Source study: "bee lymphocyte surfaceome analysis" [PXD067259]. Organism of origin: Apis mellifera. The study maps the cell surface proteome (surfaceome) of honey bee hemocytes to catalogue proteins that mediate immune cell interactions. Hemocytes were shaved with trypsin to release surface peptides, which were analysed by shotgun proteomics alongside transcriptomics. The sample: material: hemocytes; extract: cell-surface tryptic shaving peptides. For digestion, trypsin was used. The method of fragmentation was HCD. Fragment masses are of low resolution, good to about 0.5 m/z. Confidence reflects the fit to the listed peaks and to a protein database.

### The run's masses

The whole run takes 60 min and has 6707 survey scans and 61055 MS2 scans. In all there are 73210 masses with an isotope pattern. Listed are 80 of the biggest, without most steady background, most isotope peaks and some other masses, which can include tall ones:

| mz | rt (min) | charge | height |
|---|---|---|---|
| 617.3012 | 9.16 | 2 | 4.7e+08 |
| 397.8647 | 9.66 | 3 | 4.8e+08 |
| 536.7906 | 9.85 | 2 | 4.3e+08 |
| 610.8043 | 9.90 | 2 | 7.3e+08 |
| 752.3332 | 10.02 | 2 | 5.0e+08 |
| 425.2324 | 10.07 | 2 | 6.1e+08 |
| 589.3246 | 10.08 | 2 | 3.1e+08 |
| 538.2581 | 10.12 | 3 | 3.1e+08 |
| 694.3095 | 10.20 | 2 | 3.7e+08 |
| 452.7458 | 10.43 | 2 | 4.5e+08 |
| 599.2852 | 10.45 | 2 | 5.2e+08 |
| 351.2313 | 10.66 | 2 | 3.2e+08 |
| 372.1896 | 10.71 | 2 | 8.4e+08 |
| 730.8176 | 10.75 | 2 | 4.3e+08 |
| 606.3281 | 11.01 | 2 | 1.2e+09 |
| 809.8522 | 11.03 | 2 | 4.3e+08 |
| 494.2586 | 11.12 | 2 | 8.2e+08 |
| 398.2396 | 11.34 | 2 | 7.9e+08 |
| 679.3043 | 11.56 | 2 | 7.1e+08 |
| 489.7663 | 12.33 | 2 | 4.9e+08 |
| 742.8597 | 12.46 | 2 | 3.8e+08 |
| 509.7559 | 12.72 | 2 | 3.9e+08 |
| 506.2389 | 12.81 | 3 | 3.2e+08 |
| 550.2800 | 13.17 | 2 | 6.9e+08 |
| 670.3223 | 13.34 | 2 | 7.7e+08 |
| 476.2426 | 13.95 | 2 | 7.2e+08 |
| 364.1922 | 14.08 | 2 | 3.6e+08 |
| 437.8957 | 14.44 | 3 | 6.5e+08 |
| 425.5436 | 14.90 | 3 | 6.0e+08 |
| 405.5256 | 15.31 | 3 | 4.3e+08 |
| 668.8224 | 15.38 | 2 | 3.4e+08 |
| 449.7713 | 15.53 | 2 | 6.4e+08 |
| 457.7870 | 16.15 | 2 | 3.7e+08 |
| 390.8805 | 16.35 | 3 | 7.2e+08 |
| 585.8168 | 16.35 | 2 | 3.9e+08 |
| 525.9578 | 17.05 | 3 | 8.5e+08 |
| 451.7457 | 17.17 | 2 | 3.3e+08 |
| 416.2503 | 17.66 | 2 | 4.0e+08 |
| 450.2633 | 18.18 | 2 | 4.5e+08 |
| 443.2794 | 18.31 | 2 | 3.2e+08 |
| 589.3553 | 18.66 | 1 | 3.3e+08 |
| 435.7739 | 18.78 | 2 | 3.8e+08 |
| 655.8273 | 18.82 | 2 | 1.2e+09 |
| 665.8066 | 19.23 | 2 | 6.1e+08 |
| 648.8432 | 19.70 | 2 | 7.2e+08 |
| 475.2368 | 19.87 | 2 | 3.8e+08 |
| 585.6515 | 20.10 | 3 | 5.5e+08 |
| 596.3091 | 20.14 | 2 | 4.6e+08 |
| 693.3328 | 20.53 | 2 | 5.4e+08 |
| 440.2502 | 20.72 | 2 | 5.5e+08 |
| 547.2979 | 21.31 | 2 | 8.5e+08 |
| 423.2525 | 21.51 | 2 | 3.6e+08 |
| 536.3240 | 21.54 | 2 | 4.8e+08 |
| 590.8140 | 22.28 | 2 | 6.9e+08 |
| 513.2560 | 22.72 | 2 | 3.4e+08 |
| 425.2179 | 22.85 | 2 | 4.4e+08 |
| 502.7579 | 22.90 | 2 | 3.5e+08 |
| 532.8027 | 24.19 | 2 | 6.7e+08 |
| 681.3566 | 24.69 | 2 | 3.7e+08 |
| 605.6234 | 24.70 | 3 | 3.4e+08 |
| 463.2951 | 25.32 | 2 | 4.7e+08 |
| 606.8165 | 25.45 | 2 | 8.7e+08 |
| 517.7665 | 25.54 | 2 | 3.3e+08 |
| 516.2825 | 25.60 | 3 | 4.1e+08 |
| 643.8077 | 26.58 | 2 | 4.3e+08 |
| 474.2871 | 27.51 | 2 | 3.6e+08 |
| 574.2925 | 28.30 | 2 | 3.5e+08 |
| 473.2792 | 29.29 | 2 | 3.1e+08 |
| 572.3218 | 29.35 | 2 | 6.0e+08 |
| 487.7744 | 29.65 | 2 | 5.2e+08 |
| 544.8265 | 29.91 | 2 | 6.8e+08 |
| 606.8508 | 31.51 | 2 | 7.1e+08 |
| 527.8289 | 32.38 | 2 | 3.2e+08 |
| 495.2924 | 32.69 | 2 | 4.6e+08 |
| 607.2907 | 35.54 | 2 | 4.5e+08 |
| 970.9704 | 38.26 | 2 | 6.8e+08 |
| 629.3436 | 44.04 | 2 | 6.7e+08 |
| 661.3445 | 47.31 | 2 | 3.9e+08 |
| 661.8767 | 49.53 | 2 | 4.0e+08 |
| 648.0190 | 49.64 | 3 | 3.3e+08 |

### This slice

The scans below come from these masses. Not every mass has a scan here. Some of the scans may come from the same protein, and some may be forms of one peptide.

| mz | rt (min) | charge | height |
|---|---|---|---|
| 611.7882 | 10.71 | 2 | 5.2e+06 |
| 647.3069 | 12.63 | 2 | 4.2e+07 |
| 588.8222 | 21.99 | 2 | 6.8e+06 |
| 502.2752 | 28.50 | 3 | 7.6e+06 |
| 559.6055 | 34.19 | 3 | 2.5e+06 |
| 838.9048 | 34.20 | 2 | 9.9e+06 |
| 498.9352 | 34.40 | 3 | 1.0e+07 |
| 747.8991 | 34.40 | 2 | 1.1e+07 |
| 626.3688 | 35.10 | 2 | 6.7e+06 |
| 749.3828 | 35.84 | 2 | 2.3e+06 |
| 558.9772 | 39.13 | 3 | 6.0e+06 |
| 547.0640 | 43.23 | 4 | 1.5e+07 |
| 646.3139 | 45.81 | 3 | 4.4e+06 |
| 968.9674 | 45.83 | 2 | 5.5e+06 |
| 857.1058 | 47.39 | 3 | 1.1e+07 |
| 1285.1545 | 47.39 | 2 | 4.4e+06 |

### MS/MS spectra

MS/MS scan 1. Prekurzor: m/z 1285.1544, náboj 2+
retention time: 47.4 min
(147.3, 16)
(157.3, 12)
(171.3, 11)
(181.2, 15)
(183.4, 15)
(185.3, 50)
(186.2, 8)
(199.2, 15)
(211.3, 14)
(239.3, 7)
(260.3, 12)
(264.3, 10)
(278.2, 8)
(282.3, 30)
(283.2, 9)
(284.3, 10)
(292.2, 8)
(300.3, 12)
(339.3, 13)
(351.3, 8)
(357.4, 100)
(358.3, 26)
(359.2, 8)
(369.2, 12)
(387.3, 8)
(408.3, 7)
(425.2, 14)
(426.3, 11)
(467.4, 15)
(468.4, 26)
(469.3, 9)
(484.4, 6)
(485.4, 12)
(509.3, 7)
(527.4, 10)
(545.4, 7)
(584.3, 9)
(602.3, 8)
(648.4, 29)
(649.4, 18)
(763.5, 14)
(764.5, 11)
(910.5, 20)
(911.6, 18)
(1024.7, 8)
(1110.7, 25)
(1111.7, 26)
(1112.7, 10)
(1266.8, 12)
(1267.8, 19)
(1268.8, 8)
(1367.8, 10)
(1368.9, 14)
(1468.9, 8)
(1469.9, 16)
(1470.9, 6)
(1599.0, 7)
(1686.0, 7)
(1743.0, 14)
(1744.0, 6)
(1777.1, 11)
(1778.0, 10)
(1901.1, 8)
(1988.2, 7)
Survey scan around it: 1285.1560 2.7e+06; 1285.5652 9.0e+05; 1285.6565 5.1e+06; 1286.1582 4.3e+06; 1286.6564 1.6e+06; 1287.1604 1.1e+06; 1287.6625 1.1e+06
Matched peaks: y1 = 147.3, a2 = 157.3, b2 = 185.3, y2 = 260.3, b3 = 284.3, y3-H2O = 339.3, y3 = 357.4, y3 M+1 = 358.3, y4-H2O = 467.4, y4-NH3 = 468.4, y4-NH3 M+1 = 469.3, y4 = 485.4, y5 = 648.4, y6 = 763.5, y7 = 910.5, y9 = 1110.7, y11 = 1266.8, y12 = 1367.8, y13 = 1468.9
Suggested sequence: IAVPTTSGTGSETTGVSIFDYQPLK [almost certain, 99%]

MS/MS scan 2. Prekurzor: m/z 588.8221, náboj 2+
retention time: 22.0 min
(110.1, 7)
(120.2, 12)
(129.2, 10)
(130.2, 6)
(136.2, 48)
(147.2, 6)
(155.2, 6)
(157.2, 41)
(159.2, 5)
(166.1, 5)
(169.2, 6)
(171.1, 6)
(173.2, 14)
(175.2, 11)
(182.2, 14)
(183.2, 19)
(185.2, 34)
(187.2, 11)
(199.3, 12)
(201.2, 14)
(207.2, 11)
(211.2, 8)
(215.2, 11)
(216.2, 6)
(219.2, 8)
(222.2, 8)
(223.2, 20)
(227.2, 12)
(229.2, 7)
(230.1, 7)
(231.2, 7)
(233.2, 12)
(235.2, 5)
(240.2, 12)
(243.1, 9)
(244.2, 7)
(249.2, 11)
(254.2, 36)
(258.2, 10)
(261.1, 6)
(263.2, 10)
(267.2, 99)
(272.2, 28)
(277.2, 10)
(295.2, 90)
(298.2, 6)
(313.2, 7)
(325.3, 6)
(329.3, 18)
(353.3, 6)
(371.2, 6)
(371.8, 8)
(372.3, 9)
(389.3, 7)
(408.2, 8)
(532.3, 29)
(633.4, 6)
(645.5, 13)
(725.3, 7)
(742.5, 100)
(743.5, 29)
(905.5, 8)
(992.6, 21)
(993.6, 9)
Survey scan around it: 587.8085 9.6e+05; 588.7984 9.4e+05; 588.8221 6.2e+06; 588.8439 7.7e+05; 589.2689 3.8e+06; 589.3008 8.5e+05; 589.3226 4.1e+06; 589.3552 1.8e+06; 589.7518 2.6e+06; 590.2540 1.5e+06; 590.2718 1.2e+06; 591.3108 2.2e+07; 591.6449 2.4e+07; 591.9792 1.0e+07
Matched peaks: Y immonium = 136.2, a2 = 157.2, y1 = 175.2, b2 = 185.2, b3-H2O = 254.2, b3 = 272.2, y3-NH3 = 371.2, y7(2+) = 371.8, y5 or b5 = 532.3, y6 or b6 = 645.5, y7 = 742.5, y7 M+1 = 743.5, y8 = 905.5, y9 = 992.6, y9 M+1 = 993.6
Suggested sequence: ALSYPISGNVR [almost certain, 99%]

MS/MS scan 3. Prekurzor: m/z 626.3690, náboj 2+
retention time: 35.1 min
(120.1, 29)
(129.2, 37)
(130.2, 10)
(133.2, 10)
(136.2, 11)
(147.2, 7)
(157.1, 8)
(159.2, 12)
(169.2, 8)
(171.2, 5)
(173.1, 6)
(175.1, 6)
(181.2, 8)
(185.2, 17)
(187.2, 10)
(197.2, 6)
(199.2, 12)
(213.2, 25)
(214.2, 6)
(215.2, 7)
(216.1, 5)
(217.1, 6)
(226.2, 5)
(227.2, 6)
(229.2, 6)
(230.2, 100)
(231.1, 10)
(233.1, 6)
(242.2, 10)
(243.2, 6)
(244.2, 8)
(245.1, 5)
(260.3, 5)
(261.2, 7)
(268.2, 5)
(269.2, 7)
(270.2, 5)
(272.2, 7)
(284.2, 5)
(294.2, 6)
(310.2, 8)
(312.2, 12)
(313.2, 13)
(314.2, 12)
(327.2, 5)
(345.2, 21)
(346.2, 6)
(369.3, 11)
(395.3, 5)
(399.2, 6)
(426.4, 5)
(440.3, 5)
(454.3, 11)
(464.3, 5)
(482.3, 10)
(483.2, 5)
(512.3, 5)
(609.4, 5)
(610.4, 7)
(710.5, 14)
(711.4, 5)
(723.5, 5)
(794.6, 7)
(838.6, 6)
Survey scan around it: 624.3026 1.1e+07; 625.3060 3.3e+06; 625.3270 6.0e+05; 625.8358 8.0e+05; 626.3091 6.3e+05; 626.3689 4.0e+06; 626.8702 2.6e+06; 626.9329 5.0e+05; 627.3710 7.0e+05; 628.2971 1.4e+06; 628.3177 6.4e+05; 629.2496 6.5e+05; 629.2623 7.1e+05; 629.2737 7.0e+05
Matched peaks: y1 = 133.2, a2 = 157.1, b2 = 185.2, y2-NH3 = 213.2, y2 = 230.2, b3 = 313.2, y3-H2O = 327.2, y3 = 345.2, y4-H2O = 440.3, b9(2+) = 454.3, y6-H2O = 610.4, y7-H2O = 723.5, b8 = 794.6
Suggested sequence: ALKPTLGLIDPN [almost certain, 99%]

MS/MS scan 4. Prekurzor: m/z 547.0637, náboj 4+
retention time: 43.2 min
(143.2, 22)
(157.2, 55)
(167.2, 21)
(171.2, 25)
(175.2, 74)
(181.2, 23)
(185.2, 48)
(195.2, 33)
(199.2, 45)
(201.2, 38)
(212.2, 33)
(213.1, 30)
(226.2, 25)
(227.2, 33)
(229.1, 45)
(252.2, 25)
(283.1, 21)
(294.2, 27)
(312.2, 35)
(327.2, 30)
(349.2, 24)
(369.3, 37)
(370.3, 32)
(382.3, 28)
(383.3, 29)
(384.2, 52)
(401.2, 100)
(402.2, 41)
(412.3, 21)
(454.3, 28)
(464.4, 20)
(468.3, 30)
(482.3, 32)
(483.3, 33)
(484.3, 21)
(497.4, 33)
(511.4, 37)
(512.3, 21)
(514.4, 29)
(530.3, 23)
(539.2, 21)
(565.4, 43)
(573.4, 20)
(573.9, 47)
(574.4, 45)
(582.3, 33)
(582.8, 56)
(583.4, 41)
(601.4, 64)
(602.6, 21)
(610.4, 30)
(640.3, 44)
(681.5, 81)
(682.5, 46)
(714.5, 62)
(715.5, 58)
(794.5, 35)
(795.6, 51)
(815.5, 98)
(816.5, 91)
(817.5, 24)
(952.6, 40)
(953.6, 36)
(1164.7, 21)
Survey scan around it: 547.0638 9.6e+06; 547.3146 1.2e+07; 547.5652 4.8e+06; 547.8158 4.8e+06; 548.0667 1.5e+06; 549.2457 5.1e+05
Compared with scan 3, the neutral mass is about 933.50 Da heavier. Recurring here: that scan's b2, b8 and b9(2+).
Matched peaks: b2-H2O = 167.2, y1 = 175.2, b2 = 185.2, y3(2+) = 201.2, y3-H2O = 383.3, y3 = 401.2, b9(2+) = 454.3, b5 = 511.4, y4 = 514.4, y10-H2O(2+) = 573.4, y10(2+) = 582.3, y5 = 601.4, y11(2+) = 640.3, b7 = 681.5, b7 M+1 = 682.5, y6 = 714.5, b8 = 794.5, y7 = 815.5, y8 = 952.6
Suggested sequence: ALKPTLGLIDPNHTLSLPER [almost certain, 99%]

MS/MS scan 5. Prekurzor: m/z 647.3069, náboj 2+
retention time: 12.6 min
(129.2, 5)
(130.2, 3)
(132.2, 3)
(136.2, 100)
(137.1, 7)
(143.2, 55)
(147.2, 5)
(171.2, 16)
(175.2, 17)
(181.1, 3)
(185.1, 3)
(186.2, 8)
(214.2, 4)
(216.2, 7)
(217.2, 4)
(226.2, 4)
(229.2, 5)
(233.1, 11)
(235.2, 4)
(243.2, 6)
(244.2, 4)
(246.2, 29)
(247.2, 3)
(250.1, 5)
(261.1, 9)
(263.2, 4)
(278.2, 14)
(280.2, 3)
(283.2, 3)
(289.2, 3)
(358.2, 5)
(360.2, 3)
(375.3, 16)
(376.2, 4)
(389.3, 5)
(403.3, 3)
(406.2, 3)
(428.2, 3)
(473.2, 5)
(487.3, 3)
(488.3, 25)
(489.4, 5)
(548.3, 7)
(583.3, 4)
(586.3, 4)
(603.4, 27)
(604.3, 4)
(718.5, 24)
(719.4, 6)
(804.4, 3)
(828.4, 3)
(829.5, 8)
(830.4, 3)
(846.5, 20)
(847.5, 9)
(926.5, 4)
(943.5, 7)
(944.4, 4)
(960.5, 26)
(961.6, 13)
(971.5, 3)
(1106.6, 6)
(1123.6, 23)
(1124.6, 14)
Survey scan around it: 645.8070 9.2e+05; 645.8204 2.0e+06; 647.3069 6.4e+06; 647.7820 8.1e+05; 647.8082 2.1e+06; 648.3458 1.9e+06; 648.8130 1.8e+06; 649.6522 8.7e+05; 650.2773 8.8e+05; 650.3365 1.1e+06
Matched peaks: Y immonium = 136.2, a2 = 143.2, b2 = 171.2, y1 = 175.2, y2-NH3 = 229.2, y2 = 246.2, y3-NH3 = 358.2, y3 = 375.3, y3 M+1 = 376.2, y4 = 488.3, y4 M+1 = 489.4, y5-NH3 = 586.3, y5 = 603.4, y5 M+1 = 604.3, y6 = 718.5, y6 M+1 = 719.4, y7-H2O = 828.4, y7-NH3 = 829.5, y7-NH3 M+1 = 830.4, y7 = 846.5, y7 M+1 = 847.5, y8-NH3 = 943.5, y8-NH3 M+1 = 944.4, y8 = 960.5, y8 M+1 = 961.6, y9-NH3 = 1106.6, y9 = 1123.6, y9 M+1 = 1124.6
Suggested sequence: AVYNQDDIEAR [almost certain, 99%]

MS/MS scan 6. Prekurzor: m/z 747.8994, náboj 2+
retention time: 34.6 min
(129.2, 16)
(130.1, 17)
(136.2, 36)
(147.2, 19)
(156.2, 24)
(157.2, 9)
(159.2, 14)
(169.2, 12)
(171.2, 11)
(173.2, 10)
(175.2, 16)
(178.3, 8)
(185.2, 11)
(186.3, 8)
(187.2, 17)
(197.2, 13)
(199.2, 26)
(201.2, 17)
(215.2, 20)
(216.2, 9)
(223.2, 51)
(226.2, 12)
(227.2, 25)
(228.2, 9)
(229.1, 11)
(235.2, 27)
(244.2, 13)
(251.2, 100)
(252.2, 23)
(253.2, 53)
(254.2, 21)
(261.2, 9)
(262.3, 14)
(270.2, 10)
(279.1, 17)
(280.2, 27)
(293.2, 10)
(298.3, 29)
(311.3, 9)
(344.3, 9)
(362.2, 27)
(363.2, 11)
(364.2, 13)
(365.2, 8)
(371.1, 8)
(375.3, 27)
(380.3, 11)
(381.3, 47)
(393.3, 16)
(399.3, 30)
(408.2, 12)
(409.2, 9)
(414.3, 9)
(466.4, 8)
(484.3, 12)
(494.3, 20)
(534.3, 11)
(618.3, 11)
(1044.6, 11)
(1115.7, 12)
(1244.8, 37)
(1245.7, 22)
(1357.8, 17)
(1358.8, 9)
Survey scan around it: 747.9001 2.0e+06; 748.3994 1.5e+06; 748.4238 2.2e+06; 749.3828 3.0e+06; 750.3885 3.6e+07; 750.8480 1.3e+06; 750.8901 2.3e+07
Matched peaks: y1 = 175.2, a2 = 223.2, y2-H2O = 244.2, b2 = 251.2, y2 = 262.3, b3-H2O = 362.2, y3 = 375.3, b3 = 380.3, a5 = 494.3, y6 = 618.3, y10 = 1044.6, y11 = 1115.7, y12 = 1244.8, y12 M+1 = 1245.7, y13 = 1357.8, y13 M+1 = 1358.8
Suggested sequence: HLEAAELLGADISR [almost certain, 99%]

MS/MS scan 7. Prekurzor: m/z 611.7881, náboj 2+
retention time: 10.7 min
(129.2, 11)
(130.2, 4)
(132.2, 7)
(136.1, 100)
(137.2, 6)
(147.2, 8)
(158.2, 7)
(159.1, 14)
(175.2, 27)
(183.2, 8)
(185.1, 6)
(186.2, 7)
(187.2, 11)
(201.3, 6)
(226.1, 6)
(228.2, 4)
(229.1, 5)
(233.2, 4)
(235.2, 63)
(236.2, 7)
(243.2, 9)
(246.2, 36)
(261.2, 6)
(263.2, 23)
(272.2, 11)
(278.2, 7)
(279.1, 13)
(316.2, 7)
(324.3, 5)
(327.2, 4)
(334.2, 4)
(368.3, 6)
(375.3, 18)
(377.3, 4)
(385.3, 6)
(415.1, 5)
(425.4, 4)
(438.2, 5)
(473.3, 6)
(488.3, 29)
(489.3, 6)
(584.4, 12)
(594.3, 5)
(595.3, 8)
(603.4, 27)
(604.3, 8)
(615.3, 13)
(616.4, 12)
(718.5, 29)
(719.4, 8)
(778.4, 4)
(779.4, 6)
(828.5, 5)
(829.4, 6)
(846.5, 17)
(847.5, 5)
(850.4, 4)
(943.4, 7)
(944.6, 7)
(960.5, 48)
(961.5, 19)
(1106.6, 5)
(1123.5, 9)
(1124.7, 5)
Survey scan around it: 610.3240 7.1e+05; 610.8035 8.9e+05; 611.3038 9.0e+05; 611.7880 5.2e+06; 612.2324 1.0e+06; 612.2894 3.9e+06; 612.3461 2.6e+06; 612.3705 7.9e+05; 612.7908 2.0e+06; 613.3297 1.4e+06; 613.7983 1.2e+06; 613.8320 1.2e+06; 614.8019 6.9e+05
Compared with scan 5, this peptide measures about 71.04 Da lighter. The peaks in common include that scan's y1, y2, y3, y5, y6, y7, y8 and y9.
Matched peaks: Y immonium = 136.1, y1-NH3 = 158.2, y1 = 175.2, y2-H2O = 228.2, y2-NH3 = 229.1, a2 = 235.2, y2 = 246.2, b2 = 263.2, y3 = 375.3, b3 = 377.3, y4 or b4-NH3 = 488.3, y5 = 603.4, y5 M+1 = 604.3, y6 = 718.5, y6 M+1 = 719.4, y7-H2O = 828.5, y7-NH3 = 829.4, y7 = 846.5, y7 M+1 = 847.5, y8-NH3 = 943.4, y8 = 960.5, y8 M+1 = 961.5, y9-NH3 = 1106.6, y9 = 1123.5, y9 M+1 = 1124.7
Suggested sequence: VYNQDDIEAR [almost certain, 99%]

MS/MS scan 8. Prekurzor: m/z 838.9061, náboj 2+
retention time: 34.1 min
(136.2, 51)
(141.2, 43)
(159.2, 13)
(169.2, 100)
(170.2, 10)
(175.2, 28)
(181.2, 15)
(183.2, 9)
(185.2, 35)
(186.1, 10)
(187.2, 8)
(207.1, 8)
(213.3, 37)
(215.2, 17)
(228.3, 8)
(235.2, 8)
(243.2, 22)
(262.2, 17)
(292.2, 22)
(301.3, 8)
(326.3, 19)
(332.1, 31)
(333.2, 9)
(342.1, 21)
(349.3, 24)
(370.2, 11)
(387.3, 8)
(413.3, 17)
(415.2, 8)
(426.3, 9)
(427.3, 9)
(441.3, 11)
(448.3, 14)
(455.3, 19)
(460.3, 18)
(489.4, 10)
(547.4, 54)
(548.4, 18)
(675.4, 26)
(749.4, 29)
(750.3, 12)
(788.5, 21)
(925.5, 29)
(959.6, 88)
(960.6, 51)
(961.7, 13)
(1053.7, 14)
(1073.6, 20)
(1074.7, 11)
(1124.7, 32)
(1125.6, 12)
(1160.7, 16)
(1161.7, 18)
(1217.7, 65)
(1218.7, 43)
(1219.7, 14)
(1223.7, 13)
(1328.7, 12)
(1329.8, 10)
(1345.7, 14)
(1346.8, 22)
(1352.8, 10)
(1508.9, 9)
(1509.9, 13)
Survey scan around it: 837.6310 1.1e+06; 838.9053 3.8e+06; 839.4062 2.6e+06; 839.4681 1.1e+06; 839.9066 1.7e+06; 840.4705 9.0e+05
Matched peaks: Y immonium = 136.2, a2 = 141.2, W immonium = 159.2, b2 = 169.2, y1 = 175.2, y2 = 262.2, b3 = 332.1, y3 = 448.3, b4 = 460.3, a5 = 489.4, y4 = 547.4, y4 M+1 = 548.4, y6 = 749.4, y6 M+1 = 750.3, y8 = 959.6, y8 M+1 = 960.6, y9 = 1073.6, y9 M+1 = 1074.7, y10 = 1160.7, y11 = 1217.7, y11 M+1 = 1218.7, y12-NH3 = 1328.7, y12-NH3 M+1 = 1329.8, y12 = 1345.7, y13 = 1508.9
Suggested sequence: PAYQGSNPISDVWSR [almost certain, 99%]

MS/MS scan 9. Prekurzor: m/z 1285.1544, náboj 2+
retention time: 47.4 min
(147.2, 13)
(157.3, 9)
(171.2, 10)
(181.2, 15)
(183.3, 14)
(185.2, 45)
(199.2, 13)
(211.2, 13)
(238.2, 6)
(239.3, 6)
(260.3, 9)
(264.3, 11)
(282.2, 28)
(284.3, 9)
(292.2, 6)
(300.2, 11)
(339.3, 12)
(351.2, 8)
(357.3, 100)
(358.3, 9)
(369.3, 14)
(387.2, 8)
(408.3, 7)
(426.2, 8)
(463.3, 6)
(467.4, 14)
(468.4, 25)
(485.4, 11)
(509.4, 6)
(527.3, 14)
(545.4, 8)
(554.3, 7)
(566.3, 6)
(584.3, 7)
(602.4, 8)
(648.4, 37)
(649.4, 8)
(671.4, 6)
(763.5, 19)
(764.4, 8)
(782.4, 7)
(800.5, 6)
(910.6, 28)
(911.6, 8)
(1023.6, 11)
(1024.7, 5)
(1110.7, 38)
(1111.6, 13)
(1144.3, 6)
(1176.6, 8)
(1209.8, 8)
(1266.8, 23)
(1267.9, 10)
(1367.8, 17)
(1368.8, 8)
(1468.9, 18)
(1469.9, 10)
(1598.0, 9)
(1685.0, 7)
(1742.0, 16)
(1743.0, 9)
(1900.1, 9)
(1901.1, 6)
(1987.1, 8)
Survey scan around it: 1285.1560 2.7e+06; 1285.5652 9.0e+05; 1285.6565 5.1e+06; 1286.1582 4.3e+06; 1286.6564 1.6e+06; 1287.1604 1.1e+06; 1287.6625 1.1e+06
The same precursor as scan 1 and at about the same time. The peaks in common include that scan's y4, y5, y6, y7, y9, y11, y12 and y13.
Matched peaks: y1 = 147.2, a2 = 157.3, b2 = 185.2, y2 = 260.3, b3 = 284.3, y3-H2O = 339.3, y3 = 357.3, y3 M+1 = 358.3, y4-H2O = 467.4, y4-NH3 = 468.4, y4 = 485.4, b6-NH3 = 566.3, y5 = 648.4, y5 M+1 = 649.4, y6 = 763.5, y6 M+1 = 764.4, a9 = 800.5, y7 = 910.6, y7 M+1 = 911.6, y8 = 1023.6, y8 M+1 = 1024.7, y9 = 1110.7, y9 M+1 = 1111.6, y10 = 1209.8, y11 = 1266.8, y11 M+1 = 1267.9, y12 = 1367.8, y12 M+1 = 1368.8, y13 = 1468.9, y13 M+1 = 1469.9, y14 = 1598.0, y15 = 1685.0, y16 = 1742.0, y16 M+1 = 1743.0, y18 = 1900.1, y18 M+1 = 1901.1, y19 = 1987.1
Suggested sequence: IAVPTTSGTGSETTGVSIFDYQPLK [almost certain, 99%]

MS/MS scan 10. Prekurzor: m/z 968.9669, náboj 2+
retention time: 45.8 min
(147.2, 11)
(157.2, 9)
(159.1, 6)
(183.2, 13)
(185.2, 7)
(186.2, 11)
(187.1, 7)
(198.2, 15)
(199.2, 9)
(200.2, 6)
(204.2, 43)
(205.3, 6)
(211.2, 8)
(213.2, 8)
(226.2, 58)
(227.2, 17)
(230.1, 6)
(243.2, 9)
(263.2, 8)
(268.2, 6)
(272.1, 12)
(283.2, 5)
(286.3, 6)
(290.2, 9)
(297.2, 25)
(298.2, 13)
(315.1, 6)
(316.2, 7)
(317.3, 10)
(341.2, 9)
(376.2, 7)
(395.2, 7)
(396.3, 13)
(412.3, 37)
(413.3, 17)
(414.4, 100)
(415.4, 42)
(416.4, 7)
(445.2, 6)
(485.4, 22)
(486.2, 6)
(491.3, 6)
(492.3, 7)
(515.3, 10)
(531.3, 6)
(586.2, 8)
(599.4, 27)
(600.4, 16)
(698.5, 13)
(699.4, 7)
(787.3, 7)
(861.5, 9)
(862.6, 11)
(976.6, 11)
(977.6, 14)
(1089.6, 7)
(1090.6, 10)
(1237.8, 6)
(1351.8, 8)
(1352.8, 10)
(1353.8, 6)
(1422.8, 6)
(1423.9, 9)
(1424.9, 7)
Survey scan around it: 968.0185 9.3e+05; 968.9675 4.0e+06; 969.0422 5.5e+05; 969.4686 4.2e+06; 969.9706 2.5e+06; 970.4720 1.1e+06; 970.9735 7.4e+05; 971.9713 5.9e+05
Matched peaks: y1 or a2 = 147.2, b2-H2O = 157.2, y2-H2O = 186.2, y2 = 204.2, b3-H2O = 272.1, b3 = 290.2, y3 = 317.3, y4-H2O = 396.3, y4 = 414.4, y5 = 485.4, y5 M+1 = 486.2, b5 = 515.3, b6 = 586.2, y6 = 599.4, y7 = 698.5, y7 M+1 = 699.4, y8 = 861.5, y9 = 976.6, y10 = 1089.6, y12 = 1351.8, y13 = 1422.8
Suggested sequence: SSDPQADFLDYVNAPIGK [almost certain, 99%]

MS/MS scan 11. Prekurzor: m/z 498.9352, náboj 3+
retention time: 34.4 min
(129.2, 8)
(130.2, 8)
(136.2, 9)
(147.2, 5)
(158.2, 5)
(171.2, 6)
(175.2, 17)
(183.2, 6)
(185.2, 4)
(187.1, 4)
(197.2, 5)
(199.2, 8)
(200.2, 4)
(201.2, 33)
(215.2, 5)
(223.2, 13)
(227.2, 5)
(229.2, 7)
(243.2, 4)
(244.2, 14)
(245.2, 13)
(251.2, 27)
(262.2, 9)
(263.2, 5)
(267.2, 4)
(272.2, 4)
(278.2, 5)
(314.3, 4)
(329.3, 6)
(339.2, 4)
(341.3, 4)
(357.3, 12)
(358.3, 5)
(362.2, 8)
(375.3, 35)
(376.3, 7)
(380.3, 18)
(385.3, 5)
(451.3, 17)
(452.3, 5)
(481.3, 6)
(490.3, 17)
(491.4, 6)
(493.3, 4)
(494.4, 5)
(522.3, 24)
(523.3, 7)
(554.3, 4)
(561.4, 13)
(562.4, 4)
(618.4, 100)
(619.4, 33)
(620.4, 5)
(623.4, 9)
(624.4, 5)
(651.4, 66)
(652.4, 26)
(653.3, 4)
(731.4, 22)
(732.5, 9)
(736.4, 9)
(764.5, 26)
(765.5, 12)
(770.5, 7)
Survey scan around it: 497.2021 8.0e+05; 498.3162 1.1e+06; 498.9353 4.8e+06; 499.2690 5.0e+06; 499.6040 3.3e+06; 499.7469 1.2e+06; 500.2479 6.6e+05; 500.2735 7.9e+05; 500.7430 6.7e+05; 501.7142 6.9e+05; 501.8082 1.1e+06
The same neutral mass as scan 6, at another charge and at about the same time. Recurring here: scan 6's b2, b3, y1, y2, y3 and y6.
Matched peaks: y1-NH3 = 158.2, y1 = 175.2, a2 = 223.2, y2-H2O = 244.2, b2 = 251.2, y2 = 262.2, y3-H2O or y7-H2O(2+) = 357.3, b3-H2O = 362.2, y3 = 375.3, y3 M+1 = 376.3, b3 = 380.3, b4 = 451.3, b4 M+1 = 452.3, y4 = 490.3, y4 M+1 = 491.4, b5 = 522.3, b5 M+1 = 523.3, y5 = 561.4, y5 M+1 = 562.4, y6 = 618.4, y6 M+1 = 619.4, b6 = 651.4, b6 M+1 = 652.4, y7 = 731.4, y7 M+1 = 732.5, b7 = 764.5, b7 M+1 = 765.5
Suggested sequence: HLEAAELLGADISR [almost certain, 99%]

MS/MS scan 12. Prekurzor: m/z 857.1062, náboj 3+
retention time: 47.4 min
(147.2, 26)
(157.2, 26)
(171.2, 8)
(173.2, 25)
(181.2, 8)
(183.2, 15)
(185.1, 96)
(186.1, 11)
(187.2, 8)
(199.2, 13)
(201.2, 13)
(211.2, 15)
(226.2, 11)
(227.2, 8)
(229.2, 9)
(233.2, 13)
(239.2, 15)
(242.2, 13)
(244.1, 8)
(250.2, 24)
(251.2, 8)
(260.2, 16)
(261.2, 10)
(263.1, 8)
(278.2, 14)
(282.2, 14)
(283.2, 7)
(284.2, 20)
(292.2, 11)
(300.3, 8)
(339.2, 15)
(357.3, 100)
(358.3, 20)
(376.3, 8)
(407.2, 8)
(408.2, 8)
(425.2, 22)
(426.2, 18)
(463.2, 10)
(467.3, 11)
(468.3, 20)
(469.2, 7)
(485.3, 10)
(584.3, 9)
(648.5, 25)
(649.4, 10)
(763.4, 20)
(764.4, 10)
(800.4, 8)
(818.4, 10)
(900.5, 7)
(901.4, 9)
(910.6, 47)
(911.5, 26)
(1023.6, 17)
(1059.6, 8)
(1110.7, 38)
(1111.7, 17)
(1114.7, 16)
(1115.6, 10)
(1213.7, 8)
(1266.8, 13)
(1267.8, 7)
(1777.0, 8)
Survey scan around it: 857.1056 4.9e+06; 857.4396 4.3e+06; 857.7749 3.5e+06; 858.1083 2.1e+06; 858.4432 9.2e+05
The same neutral mass as scan 1, in a different charge state and at about the same time. The peaks in common include scan 1's y2, y3, y4, y5, y6, y7, y9 and y11.
Matched peaks: y1 = 147.2, a2 = 157.2, b2 = 185.1, y2-H2O = 242.2, y2 = 260.2, b3 = 284.2, b6(2+) = 292.2, y3 = 357.3, y3 M+1 = 358.3, y4-H2O = 467.3, y4-NH3 = 468.3, y4-NH3 M+1 = 469.2, y4 = 485.3, y5 = 648.5, y5 M+1 = 649.4, y6 = 763.4, y6 M+1 = 764.4, y7 = 910.6, y7 M+1 = 911.5, y8 = 1023.6, y9 = 1110.7, y9 M+1 = 1111.7, y11 = 1266.8, y11 M+1 = 1267.8
Suggested sequence: IAVPTTSGTGSETTGVSIFDYQPLK [almost certain, 99%]

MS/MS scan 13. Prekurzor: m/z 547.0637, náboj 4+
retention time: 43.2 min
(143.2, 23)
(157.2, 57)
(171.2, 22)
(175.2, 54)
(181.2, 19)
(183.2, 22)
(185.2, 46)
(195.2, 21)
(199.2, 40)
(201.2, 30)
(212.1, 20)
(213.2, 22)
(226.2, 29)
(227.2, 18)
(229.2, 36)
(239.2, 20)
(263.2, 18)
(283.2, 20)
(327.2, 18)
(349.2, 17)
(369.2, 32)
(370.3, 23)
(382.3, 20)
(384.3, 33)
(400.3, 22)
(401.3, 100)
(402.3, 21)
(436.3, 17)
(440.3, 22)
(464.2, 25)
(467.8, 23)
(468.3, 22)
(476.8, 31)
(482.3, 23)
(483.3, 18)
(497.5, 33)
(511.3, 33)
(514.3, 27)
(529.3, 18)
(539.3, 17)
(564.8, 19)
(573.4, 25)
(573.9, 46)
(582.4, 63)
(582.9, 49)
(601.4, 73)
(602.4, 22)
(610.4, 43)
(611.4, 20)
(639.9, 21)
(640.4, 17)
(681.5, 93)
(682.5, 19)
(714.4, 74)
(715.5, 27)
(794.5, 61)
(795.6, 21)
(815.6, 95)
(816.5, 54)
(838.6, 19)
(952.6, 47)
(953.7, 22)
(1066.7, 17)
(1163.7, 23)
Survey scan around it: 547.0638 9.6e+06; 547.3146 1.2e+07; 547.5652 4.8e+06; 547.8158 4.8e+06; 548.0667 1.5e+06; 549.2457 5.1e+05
The same precursor as scan 4 and at about the same time. Shared peaks include that scan's y3(2+), y4, y5, y6, y7, y8, y10(2+) and y11(2+).
Matched peaks: y1 = 175.2, b2 = 185.2, y3(2+) = 201.2, a4 = 382.3, y3-NH3 = 384.3, y3 = 401.3, y3 M+1 = 402.3, y8(2+) = 476.8, b5 = 511.3, y4 = 514.3, b15(3+) = 529.3, y10-H2O(2+) = 573.4, y10(2+) = 582.4, y5 = 601.4, y5 M+1 = 602.4, y11(2+) = 639.9, b7 = 681.5, b7 M+1 = 682.5, y6 = 714.4, y6 M+1 = 715.5, b8 = 794.5, b8 M+1 = 795.6, y7 = 815.6, y7 M+1 = 816.5, y8 = 952.6, y8 M+1 = 953.7, y9 = 1066.7, y10 = 1163.7
Suggested sequence: ALKPTLGLIDPNHTLSLPER [almost certain, 99%]

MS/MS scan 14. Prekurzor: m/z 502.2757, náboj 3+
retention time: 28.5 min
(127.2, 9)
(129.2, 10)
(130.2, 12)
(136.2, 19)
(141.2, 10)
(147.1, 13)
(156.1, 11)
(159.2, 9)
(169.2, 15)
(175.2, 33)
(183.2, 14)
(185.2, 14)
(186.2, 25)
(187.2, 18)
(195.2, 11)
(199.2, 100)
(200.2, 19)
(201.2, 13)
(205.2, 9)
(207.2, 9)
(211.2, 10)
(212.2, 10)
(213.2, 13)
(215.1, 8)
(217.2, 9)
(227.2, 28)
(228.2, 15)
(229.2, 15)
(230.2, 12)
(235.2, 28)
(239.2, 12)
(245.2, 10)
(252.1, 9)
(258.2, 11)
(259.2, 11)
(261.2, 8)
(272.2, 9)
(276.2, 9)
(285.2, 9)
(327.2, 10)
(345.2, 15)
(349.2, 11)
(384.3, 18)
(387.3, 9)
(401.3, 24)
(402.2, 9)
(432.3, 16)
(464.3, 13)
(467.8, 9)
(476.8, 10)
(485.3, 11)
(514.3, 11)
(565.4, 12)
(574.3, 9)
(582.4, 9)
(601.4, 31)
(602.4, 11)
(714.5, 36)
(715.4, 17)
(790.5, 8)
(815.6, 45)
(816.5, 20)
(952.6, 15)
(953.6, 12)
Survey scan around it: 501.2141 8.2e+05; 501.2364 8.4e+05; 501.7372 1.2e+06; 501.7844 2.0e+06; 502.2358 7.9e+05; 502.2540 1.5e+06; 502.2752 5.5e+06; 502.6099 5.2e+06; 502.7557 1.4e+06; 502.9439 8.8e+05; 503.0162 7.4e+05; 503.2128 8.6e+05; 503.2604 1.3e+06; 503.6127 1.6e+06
Relative to scan 4, the neutral mass is about 680.42 Da lighter. Recurring here: scan 4's y1, y3, y4, y5, y6, y7, y8 and y10(2+).
Matched peaks: y1 = 175.2, a2 = 199.2, b2 = 227.2, y3 = 401.3, y3 M+1 = 402.2, y8(2+) = 476.8, y4 = 514.3, y10(2+) = 582.4, y5 = 601.4, y5 M+1 = 602.4, y6 = 714.5, y6 M+1 = 715.4, y7 = 815.6, y7 M+1 = 816.5, y8 = 952.6
Suggested sequence: LIDPNHTLSLPER [almost certain, 99%]

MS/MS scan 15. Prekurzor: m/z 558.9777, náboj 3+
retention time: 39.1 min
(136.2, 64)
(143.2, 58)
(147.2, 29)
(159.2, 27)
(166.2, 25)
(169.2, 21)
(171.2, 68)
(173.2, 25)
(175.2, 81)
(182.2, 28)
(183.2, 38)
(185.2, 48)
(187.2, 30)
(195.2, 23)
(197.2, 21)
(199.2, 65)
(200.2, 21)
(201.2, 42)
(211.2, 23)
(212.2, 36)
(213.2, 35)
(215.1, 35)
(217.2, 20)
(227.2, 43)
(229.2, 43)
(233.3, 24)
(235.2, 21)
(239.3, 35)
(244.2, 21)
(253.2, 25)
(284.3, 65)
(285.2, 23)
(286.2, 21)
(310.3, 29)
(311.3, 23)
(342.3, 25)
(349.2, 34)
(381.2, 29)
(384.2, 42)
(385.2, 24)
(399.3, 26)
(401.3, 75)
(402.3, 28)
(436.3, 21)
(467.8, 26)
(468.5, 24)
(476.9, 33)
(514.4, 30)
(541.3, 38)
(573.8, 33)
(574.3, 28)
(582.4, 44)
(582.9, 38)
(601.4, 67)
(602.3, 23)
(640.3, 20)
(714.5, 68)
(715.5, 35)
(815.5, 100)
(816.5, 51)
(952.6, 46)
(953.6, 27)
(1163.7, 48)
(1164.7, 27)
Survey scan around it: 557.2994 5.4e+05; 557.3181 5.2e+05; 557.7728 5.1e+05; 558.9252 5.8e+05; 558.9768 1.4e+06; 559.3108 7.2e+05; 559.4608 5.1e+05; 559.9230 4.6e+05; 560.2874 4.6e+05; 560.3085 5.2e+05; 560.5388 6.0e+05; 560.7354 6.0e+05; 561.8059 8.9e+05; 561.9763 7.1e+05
Compared with scan 14, the neutral mass is about 170.11 Da heavier. The peaks in common include that scan's y3, y4, y5, y6, y7, y8, y8(2+) and y10(2+).
Matched peaks: a2 = 143.2, b2 = 171.2, y1 = 175.2, y3(2+) = 201.2, b3 = 284.3, y7-H2O(2+) = 399.3, y3 = 401.3, y3 M+1 = 402.3, y8-H2O(2+) = 467.8, y8(2+) = 476.9, y4 = 514.4, y10(2+) = 582.4, y5 = 601.4, y5 M+1 = 602.3, y6 = 714.5, y6 M+1 = 715.5, y7 = 815.5, y7 M+1 = 816.5, y8 = 952.6, y8 M+1 = 953.6, y10 = 1163.7, y10 M+1 = 1164.7
Suggested sequence: LGLIDPNHTLSLPER [almost certain, 99%]

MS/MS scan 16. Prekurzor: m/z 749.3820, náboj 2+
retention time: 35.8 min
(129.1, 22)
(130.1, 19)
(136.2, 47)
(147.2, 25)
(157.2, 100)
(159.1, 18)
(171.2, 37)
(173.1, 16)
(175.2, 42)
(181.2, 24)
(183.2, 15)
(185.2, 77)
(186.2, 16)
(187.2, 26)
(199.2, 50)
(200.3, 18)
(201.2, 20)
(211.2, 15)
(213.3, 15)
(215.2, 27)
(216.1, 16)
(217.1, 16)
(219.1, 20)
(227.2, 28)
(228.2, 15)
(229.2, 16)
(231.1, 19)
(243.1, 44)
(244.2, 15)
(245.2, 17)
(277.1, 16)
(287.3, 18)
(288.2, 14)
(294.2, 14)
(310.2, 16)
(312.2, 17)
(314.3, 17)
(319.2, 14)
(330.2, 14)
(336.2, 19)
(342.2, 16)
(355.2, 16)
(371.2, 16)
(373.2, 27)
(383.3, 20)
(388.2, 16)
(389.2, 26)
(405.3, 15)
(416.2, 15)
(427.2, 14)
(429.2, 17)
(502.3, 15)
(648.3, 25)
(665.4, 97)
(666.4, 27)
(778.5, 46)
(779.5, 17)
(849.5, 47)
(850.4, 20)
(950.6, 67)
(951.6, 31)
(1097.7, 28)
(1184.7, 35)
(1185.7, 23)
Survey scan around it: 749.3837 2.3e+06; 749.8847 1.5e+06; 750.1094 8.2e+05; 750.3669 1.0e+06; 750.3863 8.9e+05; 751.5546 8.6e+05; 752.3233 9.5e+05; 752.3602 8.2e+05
Matched peaks: Y immonium = 136.2, a2 or y1-H2O = 157.2, y1 = 175.2, b2 = 185.2, b3 = 314.3, a4 = 373.2, b4-H2O = 383.3, y3 = 405.3, y5-NH3 or y11-H2O(2+) = 648.3, y5 = 665.4, y5 M+1 = 666.4, y6 = 778.5, y6 M+1 = 779.5, y7 = 849.5, y7 M+1 = 850.4, y8 = 950.6, y8 M+1 = 951.6, y9 = 1097.7, y10 = 1184.7, y10 M+1 = 1185.7
Suggested sequence: ALESFTALPYTER [almost certain, 99%]

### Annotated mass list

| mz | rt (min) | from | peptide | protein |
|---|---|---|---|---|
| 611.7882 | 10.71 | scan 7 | VYNQDDIEAR | Probable hydroxyacid-oxoacid transhydrogenase, mitochondrial (A0A7M7MPS4) |
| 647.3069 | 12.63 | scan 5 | AVYNQDDIEAR | Probable hydroxyacid-oxoacid transhydrogenase, mitochondrial (A0A7M7MPS4) |
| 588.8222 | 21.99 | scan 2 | ALSYPISGNVR | Probable hydroxyacid-oxoacid transhydrogenase, mitochondrial (A0A7M7MPS4) |
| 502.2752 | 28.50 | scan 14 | LIDPNHTLSLPER | Probable hydroxyacid-oxoacid transhydrogenase, mitochondrial (A0A7M7MPS4) |
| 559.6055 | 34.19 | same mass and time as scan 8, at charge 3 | PAYQGSNPISDVWSR | Probable hydroxyacid-oxoacid transhydrogenase, mitochondrial (A0A7M7MPS4) |
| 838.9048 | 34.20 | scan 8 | PAYQGSNPISDVWSR | Probable hydroxyacid-oxoacid transhydrogenase, mitochondrial (A0A7M7MPS4) |
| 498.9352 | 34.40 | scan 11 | HLEAAELLGADISR | Probable hydroxyacid-oxoacid transhydrogenase, mitochondrial (A0A7M7MPS4) |
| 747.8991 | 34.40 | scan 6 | HLEAAELLGADISR | Probable hydroxyacid-oxoacid transhydrogenase, mitochondrial (A0A7M7MPS4) |
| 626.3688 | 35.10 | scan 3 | ALKPTLGLIDPN | Probable hydroxyacid-oxoacid transhydrogenase, mitochondrial (A0A7M7MPS4) |
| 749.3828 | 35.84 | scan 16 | ALESFTALPYTER | Probable hydroxyacid-oxoacid transhydrogenase, mitochondrial (A0A7M7MPS4) |
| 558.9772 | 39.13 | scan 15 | LGLIDPNHTLSLPER | Probable hydroxyacid-oxoacid transhydrogenase, mitochondrial (A0A7M7MPS4) |
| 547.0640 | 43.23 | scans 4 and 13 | ALKPTLGLIDPNHTLSLPER | Probable hydroxyacid-oxoacid transhydrogenase, mitochondrial (A0A7M7MPS4) |
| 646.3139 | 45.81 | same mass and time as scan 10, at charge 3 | SSDPQADFLDYVNAPIGK | Probable hydroxyacid-oxoacid transhydrogenase, mitochondrial (A0A7M7MPS4) |
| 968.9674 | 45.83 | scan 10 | SSDPQADFLDYVNAPIGK | Probable hydroxyacid-oxoacid transhydrogenase, mitochondrial (A0A7M7MPS4) |
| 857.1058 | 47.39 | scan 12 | IAVPTTSGTGSETTGVSIFDYQPLK | Probable hydroxyacid-oxoacid transhydrogenase, mitochondrial (A0A7M7MPS4) |
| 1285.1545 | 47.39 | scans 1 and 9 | IAVPTTSGTGSETTGVSIFDYQPLK | Probable hydroxyacid-oxoacid transhydrogenase, mitochondrial (A0A7M7MPS4) |

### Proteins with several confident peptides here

- Scans 1, 2, 3, 4, 5, 6, 7, 8, 9, 10, 11, 12, 13, 14, 15 and 16: 12 peptides of Probable hydroxyacid-oxoacid transhydrogenase, mitochondrial (LOC100577856, A0A7M7MPS4). These scans cover residues 158-175, 187-211, 220-239, 252-264, 274-288, 301-311, 335-345 and 384-397 of its 471 residues.